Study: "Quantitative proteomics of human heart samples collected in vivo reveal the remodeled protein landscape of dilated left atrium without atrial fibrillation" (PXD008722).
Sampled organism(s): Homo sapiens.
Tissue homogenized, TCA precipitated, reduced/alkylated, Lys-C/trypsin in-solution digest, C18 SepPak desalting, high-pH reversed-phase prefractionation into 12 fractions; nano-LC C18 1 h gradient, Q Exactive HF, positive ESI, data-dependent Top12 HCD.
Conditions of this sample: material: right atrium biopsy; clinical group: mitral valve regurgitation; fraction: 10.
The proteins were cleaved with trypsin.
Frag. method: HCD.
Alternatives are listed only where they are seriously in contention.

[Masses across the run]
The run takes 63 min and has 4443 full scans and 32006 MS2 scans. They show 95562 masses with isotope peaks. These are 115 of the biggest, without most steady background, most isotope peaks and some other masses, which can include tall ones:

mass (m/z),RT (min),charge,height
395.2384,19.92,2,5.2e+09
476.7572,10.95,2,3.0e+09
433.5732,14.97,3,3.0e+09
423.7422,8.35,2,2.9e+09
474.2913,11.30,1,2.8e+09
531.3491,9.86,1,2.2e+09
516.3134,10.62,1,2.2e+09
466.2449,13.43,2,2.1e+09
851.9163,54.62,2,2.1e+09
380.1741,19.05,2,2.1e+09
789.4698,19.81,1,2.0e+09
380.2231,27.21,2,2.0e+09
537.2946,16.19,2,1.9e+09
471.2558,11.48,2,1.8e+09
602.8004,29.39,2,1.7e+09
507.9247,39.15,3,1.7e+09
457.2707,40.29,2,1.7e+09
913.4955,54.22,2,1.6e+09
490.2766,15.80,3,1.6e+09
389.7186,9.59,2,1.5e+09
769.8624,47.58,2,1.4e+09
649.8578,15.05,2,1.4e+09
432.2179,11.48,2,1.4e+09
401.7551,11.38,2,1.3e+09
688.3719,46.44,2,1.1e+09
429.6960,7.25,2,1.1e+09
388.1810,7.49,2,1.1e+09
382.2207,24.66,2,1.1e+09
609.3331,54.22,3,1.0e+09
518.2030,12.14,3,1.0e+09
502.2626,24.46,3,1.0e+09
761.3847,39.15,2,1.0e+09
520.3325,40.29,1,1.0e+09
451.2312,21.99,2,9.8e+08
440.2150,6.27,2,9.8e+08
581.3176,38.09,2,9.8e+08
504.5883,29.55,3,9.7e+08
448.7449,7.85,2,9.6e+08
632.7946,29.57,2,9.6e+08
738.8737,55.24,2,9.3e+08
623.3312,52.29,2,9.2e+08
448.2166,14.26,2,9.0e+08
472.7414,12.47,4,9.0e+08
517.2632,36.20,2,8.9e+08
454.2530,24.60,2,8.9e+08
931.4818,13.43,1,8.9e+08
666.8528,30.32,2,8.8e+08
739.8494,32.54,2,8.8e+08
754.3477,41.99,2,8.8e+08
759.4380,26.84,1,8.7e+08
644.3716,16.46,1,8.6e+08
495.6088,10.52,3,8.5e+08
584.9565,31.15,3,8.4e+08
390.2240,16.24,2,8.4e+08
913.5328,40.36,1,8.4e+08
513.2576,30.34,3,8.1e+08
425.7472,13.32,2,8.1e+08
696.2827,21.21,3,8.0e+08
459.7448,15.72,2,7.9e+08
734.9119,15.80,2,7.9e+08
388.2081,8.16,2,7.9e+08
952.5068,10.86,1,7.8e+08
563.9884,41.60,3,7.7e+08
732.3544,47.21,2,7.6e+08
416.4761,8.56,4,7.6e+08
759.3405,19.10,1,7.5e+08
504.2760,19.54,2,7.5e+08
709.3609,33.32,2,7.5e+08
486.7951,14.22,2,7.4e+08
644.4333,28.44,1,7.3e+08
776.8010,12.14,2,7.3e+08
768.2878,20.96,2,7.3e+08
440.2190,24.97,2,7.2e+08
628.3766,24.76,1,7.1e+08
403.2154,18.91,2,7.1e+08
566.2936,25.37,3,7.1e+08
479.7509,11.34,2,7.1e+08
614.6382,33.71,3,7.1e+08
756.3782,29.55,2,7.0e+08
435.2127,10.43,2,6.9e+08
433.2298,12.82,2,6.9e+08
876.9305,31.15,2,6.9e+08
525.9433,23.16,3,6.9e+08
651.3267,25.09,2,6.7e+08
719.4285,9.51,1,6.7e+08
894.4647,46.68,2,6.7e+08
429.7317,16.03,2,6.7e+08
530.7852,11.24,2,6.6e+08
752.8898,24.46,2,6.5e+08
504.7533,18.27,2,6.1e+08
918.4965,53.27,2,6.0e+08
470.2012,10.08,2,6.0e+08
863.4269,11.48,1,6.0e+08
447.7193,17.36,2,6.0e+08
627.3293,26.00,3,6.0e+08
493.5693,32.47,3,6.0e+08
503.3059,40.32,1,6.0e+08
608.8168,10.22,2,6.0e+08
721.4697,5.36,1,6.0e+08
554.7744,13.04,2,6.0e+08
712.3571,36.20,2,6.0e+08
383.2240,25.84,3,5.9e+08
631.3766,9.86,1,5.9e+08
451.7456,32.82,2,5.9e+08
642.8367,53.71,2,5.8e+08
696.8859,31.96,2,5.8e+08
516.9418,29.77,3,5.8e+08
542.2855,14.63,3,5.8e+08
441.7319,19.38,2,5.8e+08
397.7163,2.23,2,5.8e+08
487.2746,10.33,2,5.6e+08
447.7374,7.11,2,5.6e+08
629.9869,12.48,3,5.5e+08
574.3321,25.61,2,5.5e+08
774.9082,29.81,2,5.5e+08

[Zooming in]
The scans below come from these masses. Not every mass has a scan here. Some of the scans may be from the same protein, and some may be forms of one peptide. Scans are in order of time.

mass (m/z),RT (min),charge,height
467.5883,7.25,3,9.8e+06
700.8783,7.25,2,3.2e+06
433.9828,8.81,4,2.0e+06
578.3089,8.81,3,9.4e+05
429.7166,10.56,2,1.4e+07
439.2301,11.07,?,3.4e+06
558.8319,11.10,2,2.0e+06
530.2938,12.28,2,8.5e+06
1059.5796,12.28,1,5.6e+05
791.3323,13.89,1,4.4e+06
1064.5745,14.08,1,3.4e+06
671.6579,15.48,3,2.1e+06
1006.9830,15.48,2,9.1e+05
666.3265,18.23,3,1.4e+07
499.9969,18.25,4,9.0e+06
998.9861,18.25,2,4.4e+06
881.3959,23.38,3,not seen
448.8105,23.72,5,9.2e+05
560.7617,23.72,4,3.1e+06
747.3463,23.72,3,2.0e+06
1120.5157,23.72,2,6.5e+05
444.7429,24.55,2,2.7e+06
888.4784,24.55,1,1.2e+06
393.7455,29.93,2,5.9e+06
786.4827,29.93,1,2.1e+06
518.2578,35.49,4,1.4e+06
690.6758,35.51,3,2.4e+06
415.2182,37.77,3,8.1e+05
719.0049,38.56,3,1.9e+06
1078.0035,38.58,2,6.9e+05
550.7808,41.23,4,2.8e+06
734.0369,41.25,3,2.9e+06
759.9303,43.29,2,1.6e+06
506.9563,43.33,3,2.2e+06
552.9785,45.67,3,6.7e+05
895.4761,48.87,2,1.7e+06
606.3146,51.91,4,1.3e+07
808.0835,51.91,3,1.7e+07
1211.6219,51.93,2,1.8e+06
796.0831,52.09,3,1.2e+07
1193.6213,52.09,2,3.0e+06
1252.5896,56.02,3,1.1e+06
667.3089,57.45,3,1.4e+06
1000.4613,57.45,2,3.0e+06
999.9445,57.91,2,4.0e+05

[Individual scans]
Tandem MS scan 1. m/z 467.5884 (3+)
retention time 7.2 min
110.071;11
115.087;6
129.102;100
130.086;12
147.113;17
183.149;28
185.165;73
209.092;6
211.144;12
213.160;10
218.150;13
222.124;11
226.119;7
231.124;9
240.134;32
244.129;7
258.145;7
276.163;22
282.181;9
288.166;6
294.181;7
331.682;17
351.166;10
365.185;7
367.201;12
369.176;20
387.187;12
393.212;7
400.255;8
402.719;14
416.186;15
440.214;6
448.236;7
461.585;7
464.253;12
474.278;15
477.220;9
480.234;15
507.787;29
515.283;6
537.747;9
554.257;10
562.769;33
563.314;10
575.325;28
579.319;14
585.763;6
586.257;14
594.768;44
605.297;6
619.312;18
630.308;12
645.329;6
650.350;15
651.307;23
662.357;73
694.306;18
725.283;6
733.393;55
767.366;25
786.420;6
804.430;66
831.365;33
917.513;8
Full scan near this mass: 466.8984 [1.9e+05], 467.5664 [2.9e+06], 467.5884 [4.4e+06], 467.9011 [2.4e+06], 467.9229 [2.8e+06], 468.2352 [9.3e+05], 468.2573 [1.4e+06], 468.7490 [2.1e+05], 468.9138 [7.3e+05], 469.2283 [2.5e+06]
Marked peaks:
  147.113 y1 +K
  474.278 y4 +NRG
  575.325 y5 +T
  288.166 y5^2+
  662.357 y6 +S
  331.682 y6^2+
  733.393 y7 +A
  367.201 y7^2+
  804.430 y8 +A
  402.719 y8^2+
  917.513 y9 +I
  507.787 y10^2+ +P
  258.145 b2 +EK
  387.187 b3 +E
  129.102 y1-H2O
  130.086 y1-NH3
  645.329 y6-NH3
  786.420 y8-H2O
  240.134 b2-H2O
  369.176 b3-H2O
  579.319 b5-H2O
  650.350 b6-H2O
  619.312 b12-NH3^2+
  461.585 parent-H2O^3+
  183.149 int. PI-CO
  211.144 int. PI
  282.181 int. PIA
Interpretation: EKEPIAASTNRGK (near certain)
Probable second peptide in the scan: VINDKHDDVM(+15.99)AK, charge 3, m/z 467.57; its peaks: b2 213.160, y2 218.150, y3 365.185, y4 464.253, y6 694.306, y7 831.365

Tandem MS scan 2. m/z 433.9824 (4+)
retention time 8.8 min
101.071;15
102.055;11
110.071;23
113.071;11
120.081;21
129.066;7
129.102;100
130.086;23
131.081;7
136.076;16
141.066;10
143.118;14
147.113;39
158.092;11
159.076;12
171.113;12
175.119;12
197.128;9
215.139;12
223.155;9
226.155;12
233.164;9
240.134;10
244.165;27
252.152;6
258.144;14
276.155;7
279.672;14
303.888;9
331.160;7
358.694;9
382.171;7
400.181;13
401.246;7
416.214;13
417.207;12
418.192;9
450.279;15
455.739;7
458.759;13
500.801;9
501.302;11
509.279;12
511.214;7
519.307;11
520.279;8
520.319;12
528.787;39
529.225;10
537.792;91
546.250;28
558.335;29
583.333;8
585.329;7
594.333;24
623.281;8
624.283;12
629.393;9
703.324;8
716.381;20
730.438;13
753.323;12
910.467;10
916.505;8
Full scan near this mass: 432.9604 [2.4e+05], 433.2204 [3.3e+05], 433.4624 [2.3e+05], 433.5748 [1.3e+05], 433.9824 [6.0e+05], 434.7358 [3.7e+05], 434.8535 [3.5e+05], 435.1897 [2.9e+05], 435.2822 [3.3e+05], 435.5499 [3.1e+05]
Marked peaks:
  147.113 y1 +K
  244.165 y2 +P
  501.302 y4 +EK
  629.393 y5 +K
  730.438 y6 +T
  401.246 y7^2+ +A
  916.505 y8 +D
  458.759 y8^2+
  509.279 y9^2+ +T
  537.792 y10^2+ +G
  594.333 y11^2+ +L
  331.160 b3 +KDS
  418.192 b4 +S
  546.250 b5 +Q
  129.102 y1-H2O
  130.086 y1-NH3
  226.155 y2-H2O
  528.787 y10-H2O^2+
  585.329 y11-H2O^2+
  400.181 b4-H2O
  529.225 b5-NH3
  416.214 int. SSQL
  101.071 Q immonium
  102.055 E immonium
Interpretation: KDSSQLGTDATKEKPK (near certain)

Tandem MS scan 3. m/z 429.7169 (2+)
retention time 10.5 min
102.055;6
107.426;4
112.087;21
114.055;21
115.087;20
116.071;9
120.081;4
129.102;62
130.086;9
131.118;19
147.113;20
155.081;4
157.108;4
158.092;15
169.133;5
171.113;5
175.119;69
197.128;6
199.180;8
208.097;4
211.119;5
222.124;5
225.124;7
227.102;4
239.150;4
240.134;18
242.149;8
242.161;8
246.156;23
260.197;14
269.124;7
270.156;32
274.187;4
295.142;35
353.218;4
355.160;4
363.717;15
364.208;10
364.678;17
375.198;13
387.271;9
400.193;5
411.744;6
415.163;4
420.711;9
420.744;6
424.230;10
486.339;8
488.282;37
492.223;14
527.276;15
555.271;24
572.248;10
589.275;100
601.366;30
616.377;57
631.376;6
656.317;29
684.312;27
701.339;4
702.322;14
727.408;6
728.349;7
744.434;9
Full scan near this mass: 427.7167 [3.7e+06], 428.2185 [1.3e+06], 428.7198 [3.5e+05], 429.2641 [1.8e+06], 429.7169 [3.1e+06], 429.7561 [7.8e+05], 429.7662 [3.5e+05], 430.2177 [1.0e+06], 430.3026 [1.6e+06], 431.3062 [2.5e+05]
Marked peaks:
  175.119 y1 +R
  492.223 y4 +GME
  589.275 y5 +P
  295.142 y5^2+
  114.055 b1 +(+42.01)-A
  270.156 b2 +R
  424.230 b4 +PG
  555.271 b5 +M
  684.312 b6 +E
  157.108 y1-H2O
  158.092 y1-NH3
  572.248 y5-NH3
  728.349 y6-NH3
  364.678 y6-NH3^2+
  242.161 a2
  527.276 a5
  656.317 a6
  420.711 parent-H2O^2+
  415.163 int. PGME
  102.055 E immonium
  112.087 R-NH3 immonium
Interpretation: (+42.01)-ARPGMER (near certain)

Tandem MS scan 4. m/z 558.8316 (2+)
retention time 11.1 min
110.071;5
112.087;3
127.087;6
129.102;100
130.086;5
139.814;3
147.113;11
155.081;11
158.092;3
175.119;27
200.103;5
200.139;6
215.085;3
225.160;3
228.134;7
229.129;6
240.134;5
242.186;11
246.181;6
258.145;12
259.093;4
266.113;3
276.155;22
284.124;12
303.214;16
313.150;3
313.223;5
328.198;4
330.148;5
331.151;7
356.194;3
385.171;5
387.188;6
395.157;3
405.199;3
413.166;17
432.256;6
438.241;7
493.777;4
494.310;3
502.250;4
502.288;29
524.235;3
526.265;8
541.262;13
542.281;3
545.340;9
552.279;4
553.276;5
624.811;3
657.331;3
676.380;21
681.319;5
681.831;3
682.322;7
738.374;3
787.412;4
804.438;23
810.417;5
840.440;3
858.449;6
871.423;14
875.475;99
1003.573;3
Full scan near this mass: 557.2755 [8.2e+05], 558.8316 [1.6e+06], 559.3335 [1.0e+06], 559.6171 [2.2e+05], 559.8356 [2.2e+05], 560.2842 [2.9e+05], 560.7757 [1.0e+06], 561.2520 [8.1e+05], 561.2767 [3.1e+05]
Marked peaks:
  175.119 y1 +R
  303.214 y2 +K
  432.256 y3 +E
  545.340 y4 +I
  676.380 y5 +M
  804.438 y6 +Q
  875.475 y7 +A
  438.241 y7^2+
  1003.573 y8 +K
  502.288 y8^2+
  242.186 b2 +LK
  313.223 b3 +A
  158.092 y1-NH3
  787.412 y6-NH3
  858.449 y7-NH3
  493.777 y8-NH3^2+
  225.160 b2-NH3
  200.103 int. AQ
  200.139 int. KA
  240.134 int. EK-H2O
  258.145 int. EK
  328.198 int. KAQ
  112.087 R-NH3 immonium
Interpretation: LKAQMIEKR (near certain)

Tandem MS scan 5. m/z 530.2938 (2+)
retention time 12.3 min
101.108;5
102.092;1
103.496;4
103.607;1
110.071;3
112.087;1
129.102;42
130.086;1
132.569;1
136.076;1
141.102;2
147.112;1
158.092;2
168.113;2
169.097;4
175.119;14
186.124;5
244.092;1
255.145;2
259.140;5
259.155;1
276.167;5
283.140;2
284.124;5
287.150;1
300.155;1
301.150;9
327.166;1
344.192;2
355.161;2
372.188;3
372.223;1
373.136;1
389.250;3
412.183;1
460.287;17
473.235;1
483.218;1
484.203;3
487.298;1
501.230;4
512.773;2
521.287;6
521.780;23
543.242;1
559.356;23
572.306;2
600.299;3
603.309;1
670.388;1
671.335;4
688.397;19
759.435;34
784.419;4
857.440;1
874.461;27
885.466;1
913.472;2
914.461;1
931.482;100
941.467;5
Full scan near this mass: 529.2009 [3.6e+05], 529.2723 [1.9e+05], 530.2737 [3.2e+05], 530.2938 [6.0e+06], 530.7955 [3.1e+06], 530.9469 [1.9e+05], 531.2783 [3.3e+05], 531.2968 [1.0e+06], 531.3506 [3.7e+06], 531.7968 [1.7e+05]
Marked peaks:
  175.119 y1 +R
  276.167 y2 +T
  389.250 y3 +I
  460.287 y4 +A
  559.356 y5 +V
  688.397 y6 +E
  759.435 y7 +A
  874.461 y8 +D
  931.482 y9 +G
  186.124 b2 +KG
  301.150 b3 +D
  372.188 b4 +A
  501.230 b5 +E
  600.299 b6 +V
  671.335 b7 +A
  784.419 b8 +I
  885.466 b9 +T
  158.092 y1-NH3
  259.140 y2-NH3
  372.223 y3-NH3
  670.388 y6-H2O
  857.440 y8-NH3
  913.472 y9-H2O
  914.461 y9-NH3
  168.113 b2-H2O
  169.097 b2-NH3
  283.140 b3-H2O
  284.124 b3-NH3
  355.161 b4-NH3
  483.218 b5-H2O
  484.203 b5-NH3
  327.166 b7-H2O^2+
  101.108 a1
  344.192 a4
  473.235 a5
  572.306 a6
  521.287 parent-H2O^2+
  521.780 parent-NH3^2+
  244.092 int. GDA
  300.155 int. AEV
  373.136 int. GDAE
  112.087 R-NH3 immonium
Interpretation: KGDAEVAITR (near certain)

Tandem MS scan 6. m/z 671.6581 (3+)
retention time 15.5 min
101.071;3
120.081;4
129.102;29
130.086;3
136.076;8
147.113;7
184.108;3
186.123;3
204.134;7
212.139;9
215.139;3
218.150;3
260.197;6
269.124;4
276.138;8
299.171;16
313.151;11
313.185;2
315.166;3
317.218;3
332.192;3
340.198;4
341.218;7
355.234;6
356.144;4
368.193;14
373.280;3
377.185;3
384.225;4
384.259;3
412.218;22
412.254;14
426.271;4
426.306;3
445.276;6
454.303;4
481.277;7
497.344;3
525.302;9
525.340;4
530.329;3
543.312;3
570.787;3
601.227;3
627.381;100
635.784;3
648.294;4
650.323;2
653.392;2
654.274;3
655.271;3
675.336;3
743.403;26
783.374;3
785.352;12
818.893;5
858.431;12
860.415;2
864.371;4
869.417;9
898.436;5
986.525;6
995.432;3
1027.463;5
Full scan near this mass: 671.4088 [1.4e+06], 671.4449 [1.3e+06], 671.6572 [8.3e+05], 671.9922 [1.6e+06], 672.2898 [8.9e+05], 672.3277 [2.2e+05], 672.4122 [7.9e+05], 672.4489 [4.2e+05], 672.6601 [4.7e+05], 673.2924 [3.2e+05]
Marked peaks:
  147.113 y1 +K
  204.134 y2 +G
  332.192 y3 +Q
  445.276 y4 +L
  743.403 y7 +PSN
  858.431 y8 +D
  986.525 y9 +K
  675.336 y12^2+ +EAY
  783.374 y14^2+ +TD
  818.893 y15^2+ +A
  869.417 y16^2+ +T
  276.138 b2 +M(+15.99)K
  377.185 b3 +T
  864.371 b8
  635.784 b11^2+ +YKD
  129.102 y1-H2O
  130.086 y1-NH3
  186.123 y2-H2O
  315.166 y3-NH3
  860.415 y16-H2O^2+
  212.139 b2-CH4SO
  313.185 b3-CH4SO
  384.225 b4-CH4SO
  650.323 parent-CH4SO^3+
  299.171 int. LQG
  412.218 int. PSNL
  101.071 Q immonium
  136.076 Y immonium
Interpretation: M(+15.99)KTATDEAYKDPSNLQGK (near certain)

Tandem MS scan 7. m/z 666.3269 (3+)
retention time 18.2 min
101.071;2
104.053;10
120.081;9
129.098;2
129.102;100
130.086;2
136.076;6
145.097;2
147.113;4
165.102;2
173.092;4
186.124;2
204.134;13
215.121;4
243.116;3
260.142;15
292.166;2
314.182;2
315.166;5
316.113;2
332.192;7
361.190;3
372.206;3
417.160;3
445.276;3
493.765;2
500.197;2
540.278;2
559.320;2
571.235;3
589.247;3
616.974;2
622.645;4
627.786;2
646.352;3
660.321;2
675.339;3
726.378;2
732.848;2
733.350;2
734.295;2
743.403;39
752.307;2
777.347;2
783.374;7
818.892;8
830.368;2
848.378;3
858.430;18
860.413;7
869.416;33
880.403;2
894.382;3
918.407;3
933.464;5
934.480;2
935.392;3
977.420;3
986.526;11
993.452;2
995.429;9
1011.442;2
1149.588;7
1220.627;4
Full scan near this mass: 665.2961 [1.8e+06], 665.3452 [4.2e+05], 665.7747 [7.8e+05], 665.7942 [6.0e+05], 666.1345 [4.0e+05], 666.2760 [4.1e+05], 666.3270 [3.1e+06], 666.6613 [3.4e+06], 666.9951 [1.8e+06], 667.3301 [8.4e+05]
Relative to scan 6, this peptide measures about 15.99 Da lighter. Shared peaks include scan 6's y4, y7, y8, y9, y12^2+, y14^2+, y15^2+ and y16^2+. Shifted by that mass, divided by the ion's charge: that scan's b2 to 260.142, b3 to 361.190, b8 to 848.378, b11^2+ to 627.786.
Marked peaks:
  147.113 y1 +K
  204.134 y2 +G
  332.192 y3 +Q
  445.276 y4 +L
  559.320 y5 +N
  646.352 y6 +S
  743.403 y7 +P
  372.206 y7^2+
  858.430 y8 +D
  986.526 y9 +K
  493.765 y9^2+
  1149.588 y10 +Y
  1220.627 y11 +A
  675.339 y12^2+ +E
  732.848 y13^2+ +D
  783.374 y14^2+ +T
  818.892 y15^2+ +A
  869.416 y16^2+ +T
  933.464 y17^2+ +K
  622.645 y17^3+
  260.142 b2 +MK
  361.190 b3 +T
  777.347 b7
  848.378 b8 +A
  1011.442 b9 +Y
  627.786 b11^2+ +KD
  129.102 y1-H2O
  130.086 y1-NH3
  186.124 y2-H2O
  314.182 y3-H2O
  315.166 y3-NH3
  726.378 y7-NH3
  860.413 y16-H2O^2+
  243.116 b2-NH3
  830.368 b8-H2O
  660.321 parent-H2O^3+
  145.097 int. TA-CO
  173.092 int. TA
  292.166 int. YK
  316.113 int. DEA
  417.160 int. ATDE
  540.278 int. PSNLQ
  101.071 Q immonium
  104.053 M immonium
  136.076 Y immonium
  733.350 y13^2+ isotope
Interpretation: MKTATDEAYKDPSNLQGK (near certain)

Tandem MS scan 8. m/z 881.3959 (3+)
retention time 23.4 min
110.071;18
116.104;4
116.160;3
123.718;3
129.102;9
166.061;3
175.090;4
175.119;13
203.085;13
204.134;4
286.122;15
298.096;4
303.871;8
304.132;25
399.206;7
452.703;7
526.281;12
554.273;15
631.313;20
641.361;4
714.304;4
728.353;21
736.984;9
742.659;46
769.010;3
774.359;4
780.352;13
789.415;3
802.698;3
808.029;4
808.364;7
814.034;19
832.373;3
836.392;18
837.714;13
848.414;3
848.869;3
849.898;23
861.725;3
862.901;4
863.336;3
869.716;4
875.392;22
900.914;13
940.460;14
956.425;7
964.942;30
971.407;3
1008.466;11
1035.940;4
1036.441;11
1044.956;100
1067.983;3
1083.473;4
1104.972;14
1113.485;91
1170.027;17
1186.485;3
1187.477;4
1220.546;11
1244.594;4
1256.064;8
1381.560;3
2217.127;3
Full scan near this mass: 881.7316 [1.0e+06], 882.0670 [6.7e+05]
Marked peaks:
  175.119 y1 +R
  774.359 y5
  1008.466 y7 +PH
  631.313 y9^2+ +PR
  728.353 y11^2+ +GH
  836.392 y13^2+ +SE
  900.914 y14^2+ +E
  964.942 y15^2+ +Q
  1044.956 y16^2+ +C(+57.02)
  1113.485 y17^2+ +H
  1170.027 y18^2+ +L
  780.352 y18^3+
  1220.546 y19^2+ +T
  814.034 y19^3+
  1256.064 y20^2+ +A
  837.714 y20^3+
  203.085 b2 +MA
  304.132 b3 +T
  554.273 b5 +LH
  714.304 b6 +C(+57.02)
  971.407 b8 +QE
  1187.477 b10 +SE
  1381.560 b12 +GH
  1244.594 y9-NH3
  956.425 y15-NH3^2+
  1036.441 y16-NH3^2+
  1104.972 y17-NH3^2+
  286.122 b3-H2O
  399.206 b4-H2O
  175.090 a2
  526.281 a5
  875.392 parent-H2O^3+
  298.096 int. HC(+57.02)
  110.071 H immonium
Interpretation: MATLHC(+57.02)QESEGHPRPHYSWYR (near certain)

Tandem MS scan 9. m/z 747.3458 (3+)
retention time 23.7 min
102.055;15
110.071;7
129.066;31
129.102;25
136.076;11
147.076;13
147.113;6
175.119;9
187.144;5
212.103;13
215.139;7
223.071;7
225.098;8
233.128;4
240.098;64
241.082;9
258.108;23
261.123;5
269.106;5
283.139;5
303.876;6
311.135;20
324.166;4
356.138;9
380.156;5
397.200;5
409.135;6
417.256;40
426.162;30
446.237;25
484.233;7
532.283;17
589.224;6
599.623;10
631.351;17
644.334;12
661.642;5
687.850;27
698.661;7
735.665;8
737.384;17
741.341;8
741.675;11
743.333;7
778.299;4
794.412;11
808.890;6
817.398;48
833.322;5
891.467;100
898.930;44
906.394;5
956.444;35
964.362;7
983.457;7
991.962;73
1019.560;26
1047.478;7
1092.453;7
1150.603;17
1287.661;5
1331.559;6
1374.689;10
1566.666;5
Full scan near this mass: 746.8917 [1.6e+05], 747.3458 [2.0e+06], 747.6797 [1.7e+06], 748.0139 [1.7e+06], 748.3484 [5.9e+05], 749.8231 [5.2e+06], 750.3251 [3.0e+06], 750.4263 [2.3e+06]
Marked peaks:
  175.119 y1 +R
  417.256 y4 +GKG
  532.283 y5 +D
  631.351 y6 +V
  794.412 y7 +Y
  891.467 y8 +P
  446.237 y8^2+
  1019.560 y9 +K
  1150.603 y10 +M
  1287.661 y11 +H
  644.334 y11^2+
  1374.689 y12 +S
  687.850 y12^2+
  737.384 y13^2+ +V
  817.398 y14^2+ +C(+57.02)
  898.930 y15^2+ +Y
  956.444 y16^2+ +D
  991.962 y17^2+ +A
  661.642 y17^3+
  258.108 b2 +EQ
  808.890 y14-NH3^2+
  983.457 y17-NH3^2+
  1047.478 y18-NH3^2+
  240.098 b2-H2O
  241.082 b2-NH3
  311.135 b3-H2O
  426.162 b4-H2O
  589.224 b5-H2O
  1331.559 b11-H2O
  102.055 a1
  741.341 parent-H2O^3+
  741.675 parent-NH3^3+
  225.098 int. SH
  233.128 int. PY-CO
  261.123 int. PY
  269.106 int. HM
  324.166 int. VSH
  356.138 int. SHM
  397.200 int. HMK
  484.233 int. SHMK
  110.071 H immonium
  136.076 Y immonium
Interpretation: EQADYC(+57.02)VSHMKPYVDGKGR (near certain)

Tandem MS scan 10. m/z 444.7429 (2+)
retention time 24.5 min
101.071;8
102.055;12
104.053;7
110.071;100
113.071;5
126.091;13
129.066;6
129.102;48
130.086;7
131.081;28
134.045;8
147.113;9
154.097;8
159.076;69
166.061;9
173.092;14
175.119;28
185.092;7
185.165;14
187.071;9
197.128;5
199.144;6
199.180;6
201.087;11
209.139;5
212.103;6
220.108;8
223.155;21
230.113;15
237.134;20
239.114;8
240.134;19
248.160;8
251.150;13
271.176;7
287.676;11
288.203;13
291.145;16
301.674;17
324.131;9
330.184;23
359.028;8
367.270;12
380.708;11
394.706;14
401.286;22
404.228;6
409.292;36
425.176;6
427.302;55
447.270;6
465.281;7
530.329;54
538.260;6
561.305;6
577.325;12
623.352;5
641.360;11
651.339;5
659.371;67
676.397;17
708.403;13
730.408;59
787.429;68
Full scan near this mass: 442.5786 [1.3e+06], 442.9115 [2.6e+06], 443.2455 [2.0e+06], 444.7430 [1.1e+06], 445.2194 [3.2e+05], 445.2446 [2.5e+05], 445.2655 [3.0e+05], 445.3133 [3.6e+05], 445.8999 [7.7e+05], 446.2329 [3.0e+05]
Marked peaks:
  175.119 y1 +R
  288.203 y2 +I
  401.286 y3 +L
  530.329 y4 +E
  659.371 y5 +E
  230.113 b2 +QT
  271.176 y2-NH3
  641.360 y5-H2O
  212.103 b2-H2O
  101.071 a1
  102.055 E immonium
Interpretation: QTEELIR (very likely) / TQELLER (long shot)

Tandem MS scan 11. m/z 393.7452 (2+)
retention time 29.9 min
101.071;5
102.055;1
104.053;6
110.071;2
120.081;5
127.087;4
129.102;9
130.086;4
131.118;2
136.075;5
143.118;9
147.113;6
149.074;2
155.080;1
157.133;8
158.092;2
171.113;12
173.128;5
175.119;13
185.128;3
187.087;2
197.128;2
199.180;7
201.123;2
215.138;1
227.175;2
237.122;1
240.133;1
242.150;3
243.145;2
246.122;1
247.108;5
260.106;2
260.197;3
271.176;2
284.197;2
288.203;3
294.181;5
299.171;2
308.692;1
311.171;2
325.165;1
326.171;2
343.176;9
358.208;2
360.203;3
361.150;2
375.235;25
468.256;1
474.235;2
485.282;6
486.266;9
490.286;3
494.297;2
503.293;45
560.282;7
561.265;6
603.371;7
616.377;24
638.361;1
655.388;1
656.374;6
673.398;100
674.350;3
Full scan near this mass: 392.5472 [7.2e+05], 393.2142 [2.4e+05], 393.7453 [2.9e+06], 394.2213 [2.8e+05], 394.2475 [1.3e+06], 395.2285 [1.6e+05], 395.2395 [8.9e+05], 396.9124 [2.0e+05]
Marked peaks:
  175.119 y1 +R
  288.203 y2 +L
  375.235 y3 +S
  503.293 y4 +Q
  616.377 y5 +L
  308.692 y5^2+
  673.398 y6 +G
  171.113 b2 +LG
  284.197 b3 +L
  158.092 y1-NH3
  271.176 y2-NH3
  358.208 y3-NH3
  485.282 y4-H2O
  486.266 y4-NH3
  243.145 y4-H2O^2+
  655.388 y6-H2O
  656.374 y6-NH3
  143.118 a2
  173.128 int. SL-CO
  201.123 int. SL
  242.150 int. LQ
  299.171 int. GLQ
  101.071 Q immonium
Interpretation: LGLQSLR (very likely)

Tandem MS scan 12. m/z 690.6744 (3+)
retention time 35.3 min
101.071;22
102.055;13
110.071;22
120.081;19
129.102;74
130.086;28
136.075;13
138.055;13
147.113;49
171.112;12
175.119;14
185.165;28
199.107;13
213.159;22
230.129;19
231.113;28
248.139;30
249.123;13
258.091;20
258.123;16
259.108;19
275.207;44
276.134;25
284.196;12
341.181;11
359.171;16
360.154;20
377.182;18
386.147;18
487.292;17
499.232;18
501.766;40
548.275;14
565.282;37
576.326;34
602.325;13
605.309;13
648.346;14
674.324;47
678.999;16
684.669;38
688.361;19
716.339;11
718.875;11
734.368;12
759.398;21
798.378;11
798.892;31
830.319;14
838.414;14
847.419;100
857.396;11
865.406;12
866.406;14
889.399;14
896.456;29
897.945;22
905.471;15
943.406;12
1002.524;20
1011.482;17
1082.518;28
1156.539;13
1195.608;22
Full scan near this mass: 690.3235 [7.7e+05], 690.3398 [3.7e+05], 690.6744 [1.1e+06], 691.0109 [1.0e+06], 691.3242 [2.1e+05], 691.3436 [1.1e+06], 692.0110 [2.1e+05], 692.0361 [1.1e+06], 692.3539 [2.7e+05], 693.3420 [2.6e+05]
Marked peaks:
  147.113 y1 +K
  275.207 y2 +K
  688.361 y6
  759.398 y7 +A
  896.456 y8 +H
  1011.482 y9 +D
  1082.518 y10 +A
  1195.608 y11 +L
  718.875 y13^2+ +QL
  798.892 y14^2+ +C(+57.02)
  847.419 y15^2+ +P
  565.282 y15^3+
  897.945 y16^2+ +T
  276.134 b2 +QF
  377.182 b3 +T
  129.102 y1-H2O
  130.086 y1-NH3
  838.414 y15-H2O^2+
  258.123 b2-H2O
  259.108 b2-NH3
  359.171 b3-H2O
  360.154 b3-NH3
  857.396 b7-H2O
  1156.539 b10-H2O
  889.399 b16-H2O^2+
  101.071 a1
  248.139 a2
  684.669 parent-H2O^3+
  171.112 int. TP-CO
  199.107 int. TP
  231.113 int. FT-H2O
  249.123 int. FT
  258.091 int. PC(+57.02)
  341.181 int. PN(+0.98)K
  386.147 int. PC(+57.02)Q
  499.232 int. PC(+57.02)QL
  110.071 H immonium
  120.081 F immonium
Interpretation: QFTPC(+57.02)QLLADHANSPN(+0.98)KK (near certain)

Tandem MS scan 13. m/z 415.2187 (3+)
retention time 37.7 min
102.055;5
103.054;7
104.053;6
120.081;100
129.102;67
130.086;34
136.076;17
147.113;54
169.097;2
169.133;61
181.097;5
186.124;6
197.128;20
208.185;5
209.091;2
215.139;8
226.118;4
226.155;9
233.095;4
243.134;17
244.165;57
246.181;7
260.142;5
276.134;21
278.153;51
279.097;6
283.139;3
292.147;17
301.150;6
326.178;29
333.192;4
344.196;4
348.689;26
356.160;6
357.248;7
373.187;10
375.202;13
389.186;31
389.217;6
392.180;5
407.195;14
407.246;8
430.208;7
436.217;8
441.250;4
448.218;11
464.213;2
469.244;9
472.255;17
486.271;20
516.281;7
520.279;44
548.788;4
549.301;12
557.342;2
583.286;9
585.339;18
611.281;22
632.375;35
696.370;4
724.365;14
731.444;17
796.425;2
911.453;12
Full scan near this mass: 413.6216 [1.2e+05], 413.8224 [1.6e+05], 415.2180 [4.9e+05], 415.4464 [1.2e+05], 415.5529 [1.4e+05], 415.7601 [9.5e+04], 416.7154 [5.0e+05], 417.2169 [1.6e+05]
Marked peaks:
  147.113 y1 +K
  278.153 y2 +M
  407.195 y3 +E
  520.279 y4 +L
  796.425 y6 +YL
  911.453 y7 +D
  548.788 y9^2+ +GK
  333.192 b3 +FGK
  448.218 b4 +D
  611.281 b5 +Y
  724.365 b6 +L
  129.102 y1-H2O
  130.086 y1-NH3
  260.142 y2-H2O
  389.186 y3-H2O
  430.208 b4-H2O
  583.286 a5
  696.370 a6
  186.124 int. GK
  215.139 int. LE-CO
  243.134 int. LE
  279.097 int. DY
  301.150 int. GKD
  392.180 int. DYL
  464.213 int. GKDY
  102.055 E immonium
  104.053 M immonium
  120.081 F immonium
  136.076 Y immonium
Interpretation: FGKDYLLEMK (near certain)

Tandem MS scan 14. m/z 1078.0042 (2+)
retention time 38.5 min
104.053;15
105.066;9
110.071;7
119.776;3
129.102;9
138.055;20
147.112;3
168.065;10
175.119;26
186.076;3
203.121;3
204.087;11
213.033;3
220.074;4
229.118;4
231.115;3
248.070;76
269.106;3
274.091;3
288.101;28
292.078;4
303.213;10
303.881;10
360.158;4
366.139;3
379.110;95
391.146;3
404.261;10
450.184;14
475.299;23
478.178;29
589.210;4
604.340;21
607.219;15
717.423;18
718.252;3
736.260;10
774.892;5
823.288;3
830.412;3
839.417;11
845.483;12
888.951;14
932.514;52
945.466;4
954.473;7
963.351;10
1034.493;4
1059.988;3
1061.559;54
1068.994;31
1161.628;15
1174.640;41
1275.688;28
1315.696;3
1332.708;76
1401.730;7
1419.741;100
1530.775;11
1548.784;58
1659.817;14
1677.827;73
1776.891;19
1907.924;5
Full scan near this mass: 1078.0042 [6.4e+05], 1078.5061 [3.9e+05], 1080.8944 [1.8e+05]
Marked peaks:
  175.119 y1 +R
  303.213 y2 +K
  404.261 y3 +T
  475.299 y4 +A
  604.340 y5 +E
  717.423 y6 +L
  845.483 y7 +Q
  932.514 y8 +S
  1061.559 y9 +E
  1174.640 y10 +L
  1275.688 y11 +T
  1332.708 y12 +G
  1419.741 y13 +S
  1548.784 y14 +E
  774.892 y14^2+
  1677.827 y15 +E
  839.417 y15^2+
  1776.891 y16 +V
  888.951 y16^2+
  1907.924 y17 +M
  954.473 y17^2+
  1034.493 y18^2+ +C(+57.02)
  248.070 b2 +SC(+57.02)
  379.110 b3 +M
  478.178 b4 +V
  607.219 b5 +E
  736.260 b6 +E
  823.288 b7 +S
  1401.730 y13-H2O
  1530.775 y14-H2O
  1659.817 y15-H2O
  830.412 y15-H2O^2+
  945.466 y17-H2O^2+
  589.210 b5-H2O
  718.252 b6-H2O
  963.351 b9-H2O
  220.074 a2
  450.184 a4
  1068.994 parent-H2O^2+
  203.121 int. MV-CO
  229.118 int. VE
  231.115 int. MV
  292.078 int. C(+57.02)M
  360.158 int. MVE
  391.146 int. C(+57.02)MV
  104.053 M immonium
Interpretation: SC(+57.02)MVEESGTLESQLEATKR (near certain)

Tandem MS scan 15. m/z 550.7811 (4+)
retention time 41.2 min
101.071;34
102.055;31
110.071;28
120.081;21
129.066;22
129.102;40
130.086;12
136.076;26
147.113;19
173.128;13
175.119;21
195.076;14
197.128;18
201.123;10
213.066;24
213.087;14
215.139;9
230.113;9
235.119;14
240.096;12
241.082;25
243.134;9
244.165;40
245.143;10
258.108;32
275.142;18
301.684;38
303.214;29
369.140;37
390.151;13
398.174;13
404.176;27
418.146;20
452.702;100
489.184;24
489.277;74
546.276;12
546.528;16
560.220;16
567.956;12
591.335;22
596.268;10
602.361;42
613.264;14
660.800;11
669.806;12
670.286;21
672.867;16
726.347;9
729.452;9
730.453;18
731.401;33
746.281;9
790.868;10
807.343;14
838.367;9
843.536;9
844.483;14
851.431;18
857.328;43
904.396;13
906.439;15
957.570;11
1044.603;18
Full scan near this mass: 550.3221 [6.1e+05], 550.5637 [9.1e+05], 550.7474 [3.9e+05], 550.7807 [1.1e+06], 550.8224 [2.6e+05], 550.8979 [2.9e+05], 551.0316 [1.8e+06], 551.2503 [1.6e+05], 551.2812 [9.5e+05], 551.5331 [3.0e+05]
Marked peaks:
  175.119 y1 +R
  303.214 y2 +K
  489.277 y4 +GE
  245.143 y4^2+
  602.361 y5 +L
  301.684 y5^2+
  731.401 y6 +E
  844.483 y7 +L
  957.570 y8 +L
  1044.603 y9 +S
  591.335 y10^2+ +H
  672.867 y11^2+ +Y
  851.431 y14^2+ +DNQ
  567.956 y14^3+
  258.108 b2 +QE
  240.096 b2-H2O
  241.082 b2-NH3
  369.140 b3-NH3
  596.268 b5-H2O
  838.367 b7-H2O
  613.264 b10-H2O^2+
  669.806 b11-H2O^2+
  726.347 b12-H2O^2+
  790.868 b13-H2O^2+
  101.071 a1
  230.113 a2
  546.276 parent-H2O^4+
  546.528 parent-NH3^4+
  173.128 int. SL-CO
  201.123 int. SL
  215.139 int. LE-CO
  243.134 int. LE
  102.055 E immonium
  110.071 H immonium
  136.076 Y immonium
Interpretation: QEQIDNQYHSLLELGEKR (near certain)

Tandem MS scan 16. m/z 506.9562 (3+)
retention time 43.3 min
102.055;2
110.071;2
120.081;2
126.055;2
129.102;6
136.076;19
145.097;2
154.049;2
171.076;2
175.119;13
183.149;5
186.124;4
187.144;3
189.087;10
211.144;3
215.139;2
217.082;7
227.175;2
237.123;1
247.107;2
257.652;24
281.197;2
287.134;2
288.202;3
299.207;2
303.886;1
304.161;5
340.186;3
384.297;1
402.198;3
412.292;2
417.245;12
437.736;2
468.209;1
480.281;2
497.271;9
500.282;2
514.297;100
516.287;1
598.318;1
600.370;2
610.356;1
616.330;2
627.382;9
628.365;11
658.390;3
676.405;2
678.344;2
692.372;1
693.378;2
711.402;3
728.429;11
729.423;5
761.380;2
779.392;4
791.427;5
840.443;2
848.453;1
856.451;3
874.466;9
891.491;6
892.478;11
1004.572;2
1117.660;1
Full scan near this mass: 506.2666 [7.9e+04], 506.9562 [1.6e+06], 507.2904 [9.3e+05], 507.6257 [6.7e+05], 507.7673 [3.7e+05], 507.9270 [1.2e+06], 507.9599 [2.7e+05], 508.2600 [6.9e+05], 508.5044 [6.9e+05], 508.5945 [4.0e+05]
Marked peaks:
  175.119 y1 +R
  304.161 y2 +E
  417.245 y3 +L
  514.297 y4 +P
  257.652 y4^2+
  627.382 y5 +L
  728.429 y6 +T
  891.491 y7 +Y
  1004.572 y8 +I
  1117.660 y9 +L
  217.082 b2 +SE
  402.198 b4 +GK
  628.365 b6 +LI
  791.427 b7 +Y
  892.478 b8 +T
  287.134 y2-NH3
  711.402 y6-NH3
  497.271 b5-H2O
  610.356 b6-H2O
  874.466 b8-H2O
  437.736 b8-H2O^2+
  189.087 a2
  600.370 a6
  183.149 int. LP-CO
  186.124 int. GK
  187.144 int. TL-CO
  211.144 int. LP
  215.139 int. TL
  227.175 int. LI
  299.207 int. GKL
  340.186 int. PLE
  412.292 int. GKLI
  102.055 E immonium
  136.076 Y immonium
Interpretation: SEGKLIYTLPLER (near certain)

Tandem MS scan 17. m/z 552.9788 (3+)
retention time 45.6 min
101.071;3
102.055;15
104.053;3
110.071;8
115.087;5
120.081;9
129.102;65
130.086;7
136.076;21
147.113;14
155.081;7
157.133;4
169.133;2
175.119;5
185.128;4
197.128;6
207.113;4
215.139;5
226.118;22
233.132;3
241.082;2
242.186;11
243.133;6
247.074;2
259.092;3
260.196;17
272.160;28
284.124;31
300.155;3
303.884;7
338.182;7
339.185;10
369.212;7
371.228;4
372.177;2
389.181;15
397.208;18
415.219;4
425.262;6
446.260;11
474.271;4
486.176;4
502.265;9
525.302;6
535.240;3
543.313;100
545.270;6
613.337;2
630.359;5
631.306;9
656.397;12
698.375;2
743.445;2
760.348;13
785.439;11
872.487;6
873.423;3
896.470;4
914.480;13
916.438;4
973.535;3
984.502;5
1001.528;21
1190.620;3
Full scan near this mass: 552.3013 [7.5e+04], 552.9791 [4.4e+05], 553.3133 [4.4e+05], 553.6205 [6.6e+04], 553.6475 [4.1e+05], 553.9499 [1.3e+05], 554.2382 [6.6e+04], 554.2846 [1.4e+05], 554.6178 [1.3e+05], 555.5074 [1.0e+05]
Marked peaks:
  147.113 y1 +K
  260.196 y2 +L
  446.260 y4 +GQ(+0.98)
  543.313 y5 +P
  272.160 y5^2+
  656.397 y6 +L
  785.439 y7 +E
  914.480 y8 +E
  1190.620 y10 +YL
  242.186 b2 +LK
  630.359 b5 +PQY
  743.445 b6 +L
  872.487 b7 +E
  1001.528 b8 +E
  129.102 y1-H2O
  130.086 y1-NH3
  371.228 y3-H2O
  896.470 y8-H2O
  613.337 b5-NH3
  984.502 b8-NH3
  973.535 a8
  155.081 int. PG
  215.139 int. LE-CO
  226.118 int. PQ
  241.082 int. EE-H2O
  243.133 int. LE
  259.092 int. EE
  284.124 int. PGQ(+0.98)
  300.155 int. GQ(+0.98)L
  372.177 int. LEE
  389.181 int. PQY
  397.208 int. ELPG
  502.265 int. PQYL
  535.240 int. YLEE
  631.306 int. PQYLE
  760.348 int. PQYLEE
  101.071 Q immonium
  102.055 E immonium
  136.076 Y immonium
Interpretation: LKPQYLEELPGQ(+0.98)LK (near certain)

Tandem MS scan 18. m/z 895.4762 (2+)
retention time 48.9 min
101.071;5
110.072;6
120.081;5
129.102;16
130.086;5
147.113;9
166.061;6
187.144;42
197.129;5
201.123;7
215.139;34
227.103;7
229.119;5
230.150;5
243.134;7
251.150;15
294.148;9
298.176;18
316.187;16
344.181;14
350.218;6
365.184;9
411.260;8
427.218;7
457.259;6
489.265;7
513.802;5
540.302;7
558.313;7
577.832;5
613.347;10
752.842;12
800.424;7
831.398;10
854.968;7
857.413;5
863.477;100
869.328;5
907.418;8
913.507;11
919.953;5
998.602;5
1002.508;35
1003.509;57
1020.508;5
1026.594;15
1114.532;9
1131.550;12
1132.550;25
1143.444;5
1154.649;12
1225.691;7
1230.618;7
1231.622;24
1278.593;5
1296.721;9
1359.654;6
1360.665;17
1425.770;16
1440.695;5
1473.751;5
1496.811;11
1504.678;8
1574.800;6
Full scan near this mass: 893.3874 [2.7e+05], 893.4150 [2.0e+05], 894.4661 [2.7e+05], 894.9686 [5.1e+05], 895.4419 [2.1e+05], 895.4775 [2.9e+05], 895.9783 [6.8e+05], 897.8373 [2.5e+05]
Marked peaks:
  147.113 y1 +K
  294.148 y2 +M(+15.99)
  365.184 y3 +A
  800.424 b8
  913.507 b9 +L
  457.259 b9^2+
  1026.594 b10 +I
  513.802 b10^2+
  1154.649 b11 +Q
  577.832 b11^2+
  1225.691 b12 +A
  613.347 b12^2+
  1296.721 b13 +A
  1425.770 b14 +E
  1496.811 b15 +A
  129.102 y1-H2O
  130.086 y1-NH3
  230.150 y2-CH4SO
  998.602 a10
  863.477 parent-CH4SO^2+
  101.071 Q immonium
Interpretation: RVAGSVTELIQAAEAM(+15.99)K (near certain)
Probable second peptide in the scan: TITLEVEPSDTIENVK, charge 2, m/z 894.47; its peaks: b2 215.139, b3 316.187, y4 489.265, b5 558.313, y9 1002.508, y10 1131.550, y11 1230.618

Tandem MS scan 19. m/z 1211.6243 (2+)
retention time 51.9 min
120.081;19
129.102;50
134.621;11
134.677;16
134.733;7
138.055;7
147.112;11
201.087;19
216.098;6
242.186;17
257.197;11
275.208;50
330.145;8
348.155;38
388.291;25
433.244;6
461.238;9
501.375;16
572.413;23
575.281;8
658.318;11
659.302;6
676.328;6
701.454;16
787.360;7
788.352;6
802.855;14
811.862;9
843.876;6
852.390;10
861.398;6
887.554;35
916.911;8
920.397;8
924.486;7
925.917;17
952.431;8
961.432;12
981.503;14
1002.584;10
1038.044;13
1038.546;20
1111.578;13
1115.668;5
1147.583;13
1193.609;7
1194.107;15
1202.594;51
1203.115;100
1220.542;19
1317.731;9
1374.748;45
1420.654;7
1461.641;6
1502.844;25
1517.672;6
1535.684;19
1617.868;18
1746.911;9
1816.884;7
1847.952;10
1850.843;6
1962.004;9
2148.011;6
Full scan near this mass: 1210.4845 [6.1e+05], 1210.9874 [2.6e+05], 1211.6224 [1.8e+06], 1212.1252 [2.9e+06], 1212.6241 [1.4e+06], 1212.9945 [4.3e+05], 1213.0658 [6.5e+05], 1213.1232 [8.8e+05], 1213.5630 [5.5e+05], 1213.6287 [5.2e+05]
Marked peaks:
  147.112 y1 +K
  275.208 y2 +K
  388.291 y3 +I
  501.375 y4 +L
  572.413 y5 +A
  701.454 y6 +E
  887.554 y8 +SV
  1002.584 y9 +D
  1115.668 y10 +L
  1317.731 y12 +DS
  1374.748 y13 +G
  1502.844 y14 +K
  1617.868 y15 +D
  1746.911 y16 +E
  1847.952 y17 +T
  924.486 y17^2+
  1962.004 y18 +N
  981.503 y18^2+
  1038.044 y19^2+ +L
  1111.578 y20^2+ +F
  201.087 b2 +EA
  348.155 b3 +F
  461.238 b4 +L
  575.281 b5 +N
  676.328 b6 +T
  920.397 b8 +ED
  1220.542 b11 +KGD
  1420.654 b13 +SL
  1535.684 b14 +D
  811.862 b15^2+ +S
  861.398 b16^2+ +V
  1850.843 b17 +E
  925.917 b17^2+
  961.432 b18^2+ +A
  129.102 y1-H2O
  257.197 y2-H2O
  330.145 b3-H2O
  658.318 b6-H2O
  659.302 b6-NH3
  787.360 b7-H2O
  788.352 b7-NH3
  1517.672 b14-H2O
  802.855 b15-H2O^2+
  852.390 b16-H2O^2+
  916.911 b17-H2O^2+
  952.431 b18-H2O^2+
  433.244 a4
  1203.115 parent-NH3^2+
  216.098 int. NT
  242.186 int. IK
  120.081 F immonium
  1038.546 y19^2+ isotope
Interpretation: EAFLNTEDKGDSLDSVEALIKK (near certain)

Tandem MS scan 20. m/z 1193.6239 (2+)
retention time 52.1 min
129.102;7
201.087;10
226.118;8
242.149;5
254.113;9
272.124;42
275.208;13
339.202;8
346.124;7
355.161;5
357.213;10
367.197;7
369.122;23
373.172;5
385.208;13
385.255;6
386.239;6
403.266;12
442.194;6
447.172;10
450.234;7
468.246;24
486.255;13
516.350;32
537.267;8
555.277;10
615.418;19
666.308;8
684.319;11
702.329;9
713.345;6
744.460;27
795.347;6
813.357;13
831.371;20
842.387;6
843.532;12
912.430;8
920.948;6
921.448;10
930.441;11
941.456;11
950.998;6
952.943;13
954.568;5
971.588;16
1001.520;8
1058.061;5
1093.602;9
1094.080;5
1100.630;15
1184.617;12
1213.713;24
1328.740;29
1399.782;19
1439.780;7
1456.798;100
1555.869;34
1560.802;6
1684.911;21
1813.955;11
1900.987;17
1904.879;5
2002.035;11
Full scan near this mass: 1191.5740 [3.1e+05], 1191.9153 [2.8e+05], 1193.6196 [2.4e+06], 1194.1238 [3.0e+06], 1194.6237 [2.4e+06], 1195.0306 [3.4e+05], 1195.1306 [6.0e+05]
Marked peaks:
  275.208 y2 +KK
  403.266 y3 +Q
  516.350 y4 +L
  615.418 y5 +V
  744.460 y6 +E
  843.532 y7 +V
  971.588 y8 +Q
  1100.630 y9 +E
  1213.713 y10 +L
  1328.740 y11 +D
  1399.782 y12 +A
  1456.798 y13 +G
  1555.869 y14 +V
  1684.911 y15 +E
  1813.955 y16 +E
  1900.987 y17 +S
  950.998 y17^2+
  2002.035 y18 +T
  1001.520 y18^2+
  1058.061 y19^2+ +L
  201.087 b2 +EA
  272.124 b3 +A
  385.208 b4 +L
  486.255 b5 +T
  702.329 b7 +SE
  831.371 b8 +E
  930.441 b9 +V
  129.102 y1-H2O
  385.255 y3-H2O
  386.239 y3-NH3
  954.568 y8-NH3
  1439.780 y13-NH3
  254.113 b3-H2O
  367.197 b4-H2O
  468.246 b5-H2O
  555.277 b6-H2O
  684.319 b7-H2O
  813.357 b8-H2O
  912.430 b9-H2O
  357.213 a4
  1184.617 parent-H2O^2+
  242.149 int. LQ
  346.124 int. SEE
  447.172 int. TSEE
Interpretation: EAALTSEEVGADLEQVEVLQKK (near certain)

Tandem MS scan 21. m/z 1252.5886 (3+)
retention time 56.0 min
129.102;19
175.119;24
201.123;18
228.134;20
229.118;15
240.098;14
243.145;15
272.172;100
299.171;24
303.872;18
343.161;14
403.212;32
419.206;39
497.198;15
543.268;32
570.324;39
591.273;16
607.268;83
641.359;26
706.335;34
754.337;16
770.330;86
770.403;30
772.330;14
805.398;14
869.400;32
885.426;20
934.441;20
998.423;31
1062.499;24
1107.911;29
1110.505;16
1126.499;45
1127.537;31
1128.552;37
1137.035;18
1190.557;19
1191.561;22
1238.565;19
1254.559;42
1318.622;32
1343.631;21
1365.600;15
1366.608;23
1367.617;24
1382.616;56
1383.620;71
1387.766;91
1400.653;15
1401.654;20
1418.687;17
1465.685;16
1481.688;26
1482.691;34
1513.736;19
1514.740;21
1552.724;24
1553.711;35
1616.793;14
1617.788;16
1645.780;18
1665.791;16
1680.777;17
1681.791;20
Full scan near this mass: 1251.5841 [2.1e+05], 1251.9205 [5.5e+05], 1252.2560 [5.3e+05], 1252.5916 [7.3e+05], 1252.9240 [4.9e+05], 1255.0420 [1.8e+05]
Marked peaks:
  175.119 y1 +R
  272.172 y2 +P
  403.212 y3 +M
  607.268 y5 +GM(+15.99)
  770.330 y6 +Y
  869.400 y7 +V
  1126.499 y9 +QE
  1254.559 y10 +Q
  1382.616 y11 +Q
  1481.688 y12 +V
  1552.724 y13 +A
  1680.777 y14 +Q
  229.118 b2 +DI
  343.161 b3 +N
  570.324 b5 +KV
  641.359 b6 +A
  770.403 b7 +E
  885.426 b8 +D
  1343.631 b12
  1400.653 b13 +G
  1513.736 b14 +L
  543.268 y5-CH4SO
  706.335 y6-CH4SO
  805.398 y7-CH4SO
  934.441 y8-CH4SO
  1062.499 y9-CH4SO
  1190.557 y10-CH4SO
  1318.622 y11-CH4SO
  1365.600 y11-NH3
  1616.793 y14-CH4SO
  1383.620 b13-NH3
  201.123 a2
  228.134 int. IN
  243.145 int. NK
  299.171 int. VQA
  1191.561 y10-CH4SO isotope
  1366.608 y11-NH3 isotope
  1367.617 y11-NH3 2nd isotope
  1401.654 b13 isotope
  1482.691 y12 isotope
  1514.740 b14 isotope
  1617.788 y14-CH4SO isotope
  1681.791 y14 isotope
Interpretation: DINKVAEDLESEGLMAEEVQAVQQQEVYGM(+15.99)MPR with an M+3 precursor (likely) / DINKVAEDLESEGLMAEEVQAVQQQEVYGMM(+15.99)PR with an M+3 precursor (long shot)

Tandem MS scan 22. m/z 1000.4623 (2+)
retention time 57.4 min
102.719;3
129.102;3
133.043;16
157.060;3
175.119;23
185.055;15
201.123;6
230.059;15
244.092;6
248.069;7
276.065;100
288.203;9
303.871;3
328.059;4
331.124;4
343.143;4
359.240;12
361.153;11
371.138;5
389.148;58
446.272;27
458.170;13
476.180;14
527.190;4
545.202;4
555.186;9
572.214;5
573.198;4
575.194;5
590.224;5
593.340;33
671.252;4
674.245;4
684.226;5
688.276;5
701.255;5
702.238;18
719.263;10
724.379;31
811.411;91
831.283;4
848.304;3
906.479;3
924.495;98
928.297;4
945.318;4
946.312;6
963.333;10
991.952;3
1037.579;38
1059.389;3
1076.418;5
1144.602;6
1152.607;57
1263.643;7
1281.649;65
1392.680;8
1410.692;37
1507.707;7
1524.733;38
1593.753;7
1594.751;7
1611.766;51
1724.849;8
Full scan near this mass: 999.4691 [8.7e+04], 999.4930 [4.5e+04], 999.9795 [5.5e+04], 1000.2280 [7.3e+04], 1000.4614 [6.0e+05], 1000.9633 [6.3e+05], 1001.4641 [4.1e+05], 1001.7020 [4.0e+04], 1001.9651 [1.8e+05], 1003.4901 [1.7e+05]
Marked peaks:
  175.119 y1 +R
  288.203 y2 +I
  359.240 y3 +A
  446.272 y4 +S
  593.340 y5 +F
  724.379 y6 +M
  811.411 y7 +S
  924.495 y8 +L
  1037.579 y9 +I
  1152.607 y10 +D
  1281.649 y11 +E
  1410.692 y12 +E
  1524.733 y13 +N
  1611.766 y14 +S
  1724.849 y15 +L
  276.065 b2 +C(+57.02)D
  389.148 b3 +L
  476.180 b4 +S
  590.224 b5 +N
  719.263 b6 +E
  848.304 b7 +E
  963.333 b8 +D
  1076.418 b9 +I
  906.479 y8-H2O
  1263.643 y11-H2O
  1392.680 y12-H2O
  1507.707 y13-NH3
  1593.753 y14-H2O
  1594.751 y14-NH3
  371.138 b3-H2O
  458.170 b4-H2O
  572.214 b5-H2O
  573.198 b5-NH3
  701.255 b6-H2O
  702.238 b6-NH3
  831.283 b7-NH3
  945.318 b8-H2O
  946.312 b8-NH3
  1059.389 b9-NH3
  133.043 a1
  248.069 a2
  361.153 a3
  991.952 parent-NH3^2+
  201.123 int. LS
  244.092 int. NE
  331.124 int. SNE
Interpretation: C(+57.02)DLSNEEDILSMFSAIR (near certain)

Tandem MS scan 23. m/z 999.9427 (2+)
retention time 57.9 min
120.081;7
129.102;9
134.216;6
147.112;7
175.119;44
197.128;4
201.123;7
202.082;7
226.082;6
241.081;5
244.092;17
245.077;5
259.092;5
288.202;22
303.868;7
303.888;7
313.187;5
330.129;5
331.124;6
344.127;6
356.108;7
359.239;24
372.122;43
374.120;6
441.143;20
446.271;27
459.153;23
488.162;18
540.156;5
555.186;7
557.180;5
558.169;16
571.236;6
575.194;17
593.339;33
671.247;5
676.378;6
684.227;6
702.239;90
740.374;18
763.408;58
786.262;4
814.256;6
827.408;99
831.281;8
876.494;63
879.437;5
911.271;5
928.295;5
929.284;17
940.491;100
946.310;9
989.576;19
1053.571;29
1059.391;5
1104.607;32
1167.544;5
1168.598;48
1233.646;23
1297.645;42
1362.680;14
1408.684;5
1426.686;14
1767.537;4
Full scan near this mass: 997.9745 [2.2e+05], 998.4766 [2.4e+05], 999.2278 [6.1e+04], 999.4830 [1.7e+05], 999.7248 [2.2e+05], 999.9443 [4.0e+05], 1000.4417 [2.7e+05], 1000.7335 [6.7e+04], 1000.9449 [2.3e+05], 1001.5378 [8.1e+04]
Relative to scan 22, this peptide measures about 1.04 Da lighter. Shared peaks include scan 22's y1, y2, y3, y4 and y5.
Marked peaks:
  175.119 y1 +R
  288.202 y2 +I
  359.239 y3 +A
  446.271 y4 +S
  593.339 y5 +F
  740.374 y6 +M(+15.99)
  827.408 y7 +S
  940.491 y8 +L
  1053.571 y9 +I
  1168.598 y10 +D
  1297.645 y11 +E
  1426.686 y12 +E
  372.122 b3 +C(+39.99)DL
  459.153 b4 +S
  702.239 b6 +NE
  831.281 b7 +E
  946.310 b8 +D
  1059.391 b9 +I
  676.378 y6-CH4SO
  763.408 y7-CH4SO
  876.494 y8-CH4SO
  989.576 y9-CH4SO
  1104.607 y10-CH4SO
  1233.646 y11-CH4SO
  1362.680 y12-CH4SO
  1408.684 y12-H2O
  441.143 b4-H2O
  555.186 b5-H2O
  684.227 b6-H2O
  814.256 b7-NH3
  928.295 b8-H2O
  929.284 b8-NH3
  344.127 a3
  201.123 int. LS
  202.082 int. SN
  226.082 int. NE-H2O
  241.081 int. EE-H2O
  244.092 int. NE
  245.077 int. ED
  259.092 int. EE
  331.124 int. SNE
  356.108 int. EED-H2O
  374.120 int. EED
  488.162 int. NEED
  120.081 F immonium
Interpretation: C(+39.99)DLSNEEDILSM(+15.99)FSAIR (likely)

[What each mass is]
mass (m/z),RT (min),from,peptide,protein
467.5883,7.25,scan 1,EKEPIAASTNRGK,SPTAN1
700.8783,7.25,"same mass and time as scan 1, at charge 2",EKEPIAASTNRGK,SPTAN1
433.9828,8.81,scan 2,KDSSQLGTDATKEKPK,EPB41L2
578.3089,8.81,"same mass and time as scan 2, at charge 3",KDSSQLGTDATKEKPK,EPB41L2
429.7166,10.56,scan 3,(+42.01)-ARPGMER,DHRS11
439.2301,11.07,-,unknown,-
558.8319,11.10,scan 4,LKAQMIEKR,SPTAN1
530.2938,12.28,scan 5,KGDAEVAITR,ABCA8
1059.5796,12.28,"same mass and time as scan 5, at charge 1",KGDAEVAITR,ABCA8
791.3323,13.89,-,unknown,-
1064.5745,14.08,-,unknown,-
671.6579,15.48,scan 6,M(+15.99)KTATDEAYKDPSNLQGK,SPTAN1
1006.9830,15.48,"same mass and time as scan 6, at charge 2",M(+15.99)KTATDEAYKDPSNLQGK,SPTAN1
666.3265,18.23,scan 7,MKTATDEAYKDPSNLQGK,SPTAN1
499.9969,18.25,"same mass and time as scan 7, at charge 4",MKTATDEAYKDPSNLQGK,SPTAN1
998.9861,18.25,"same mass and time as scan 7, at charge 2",MKTATDEAYKDPSNLQGK,SPTAN1
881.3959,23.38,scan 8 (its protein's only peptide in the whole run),MATLHC(+57.02)QESEGHPRPHYSWYR,JAM3 (rests on one peptide)
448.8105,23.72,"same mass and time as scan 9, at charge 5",EQADYC(+57.02)VSHMKPYVDGKGR,SPTAN1
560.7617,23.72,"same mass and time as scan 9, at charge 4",EQADYC(+57.02)VSHMKPYVDGKGR,SPTAN1
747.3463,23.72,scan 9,EQADYC(+57.02)VSHMKPYVDGKGR,SPTAN1
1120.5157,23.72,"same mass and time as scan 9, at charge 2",EQADYC(+57.02)VSHMKPYVDGKGR,SPTAN1
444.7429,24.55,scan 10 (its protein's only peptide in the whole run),QTEELIR,ARHGEF15 (rests on one peptide)
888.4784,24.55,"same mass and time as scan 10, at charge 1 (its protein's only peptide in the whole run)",QTEELIR,ARHGEF15 (rests on one peptide)
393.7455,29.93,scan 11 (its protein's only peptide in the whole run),LGLQSLR,ARF4 (rests on one peptide)
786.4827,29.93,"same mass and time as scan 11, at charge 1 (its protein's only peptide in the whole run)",LGLQSLR,ARF4 (rests on one peptide)
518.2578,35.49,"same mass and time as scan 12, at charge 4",QFTPC(+57.02)QLLADHANSPN(+0.98)KK,HADHA
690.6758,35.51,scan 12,QFTPC(+57.02)QLLADHANSPN(+0.98)KK,HADHA
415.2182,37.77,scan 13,FGKDYLLEMK,ABCA8 (or a close relative)
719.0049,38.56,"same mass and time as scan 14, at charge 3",SC(+57.02)MVEESGTLESQLEATKR,SPTAN1
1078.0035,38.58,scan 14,SC(+57.02)MVEESGTLESQLEATKR,SPTAN1
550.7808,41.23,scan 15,QEQIDNQYHSLLELGEKR,a variant or close relative of SPTAN1
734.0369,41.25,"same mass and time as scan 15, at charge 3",QEQIDNQYHSLLELGEKR,a variant or close relative of SPTAN1
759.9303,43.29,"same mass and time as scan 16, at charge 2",SEGKLIYTLPLER,ABCA8
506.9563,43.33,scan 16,SEGKLIYTLPLER,ABCA8
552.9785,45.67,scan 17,LKPQYLEELPGQ(+0.98)LK,GSTM3
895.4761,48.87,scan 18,RVAGSVTELIQAAEAM(+15.99)K,TLN1
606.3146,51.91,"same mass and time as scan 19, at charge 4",EAFLNTEDKGDSLDSVEALIKK,SPTAN1
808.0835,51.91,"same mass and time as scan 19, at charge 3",EAFLNTEDKGDSLDSVEALIKK,SPTAN1
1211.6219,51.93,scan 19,EAFLNTEDKGDSLDSVEALIKK,SPTAN1
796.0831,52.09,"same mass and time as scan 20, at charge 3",EAALTSEEVGADLEQVEVLQKK,SPTAN1
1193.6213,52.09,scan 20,EAALTSEEVGADLEQVEVLQKK,SPTAN1
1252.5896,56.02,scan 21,DINKVAEDLESEGLMAEEVQAVQQQEVYGM(+15.99)MPR with an M+3 precursor (site uncertain),SPTAN1
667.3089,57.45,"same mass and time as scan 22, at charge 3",C(+57.02)DLSNEEDILSMFSAIR,DHRS11
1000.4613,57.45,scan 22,C(+57.02)DLSNEEDILSMFSAIR,DHRS11
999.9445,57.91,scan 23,C(+39.99)DLSNEEDILSM(+15.99)FSAIR (uncertain),"DHRS11, if the peptide is right"

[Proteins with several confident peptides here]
- Scans 1, 4, 6, 7, 9, 14, 15, 19, 20 and 21: 9 peptides of Spectrin alpha chain, non-erythrocytic 1 (SPTAN1, Q13813) or of its close relatives.
- Scans 3 and 22: 2 peptides of Dehydrogenase/reductase SDR family member 11 (DHRS11, Q6UWP2). These scans cover residues 2-8 and 69-85 of its 260 residues. Scan 23 may belong here too.
- Scans 5, 13 and 16: 3 peptides of ABC-type organic anion transporter ABCA8 (ABCA8, O94911). These scans cover residues 742-754, 1391-1400 and 1509-1518 of its 1621 residues. 1 of the peptides could also come from a close relative.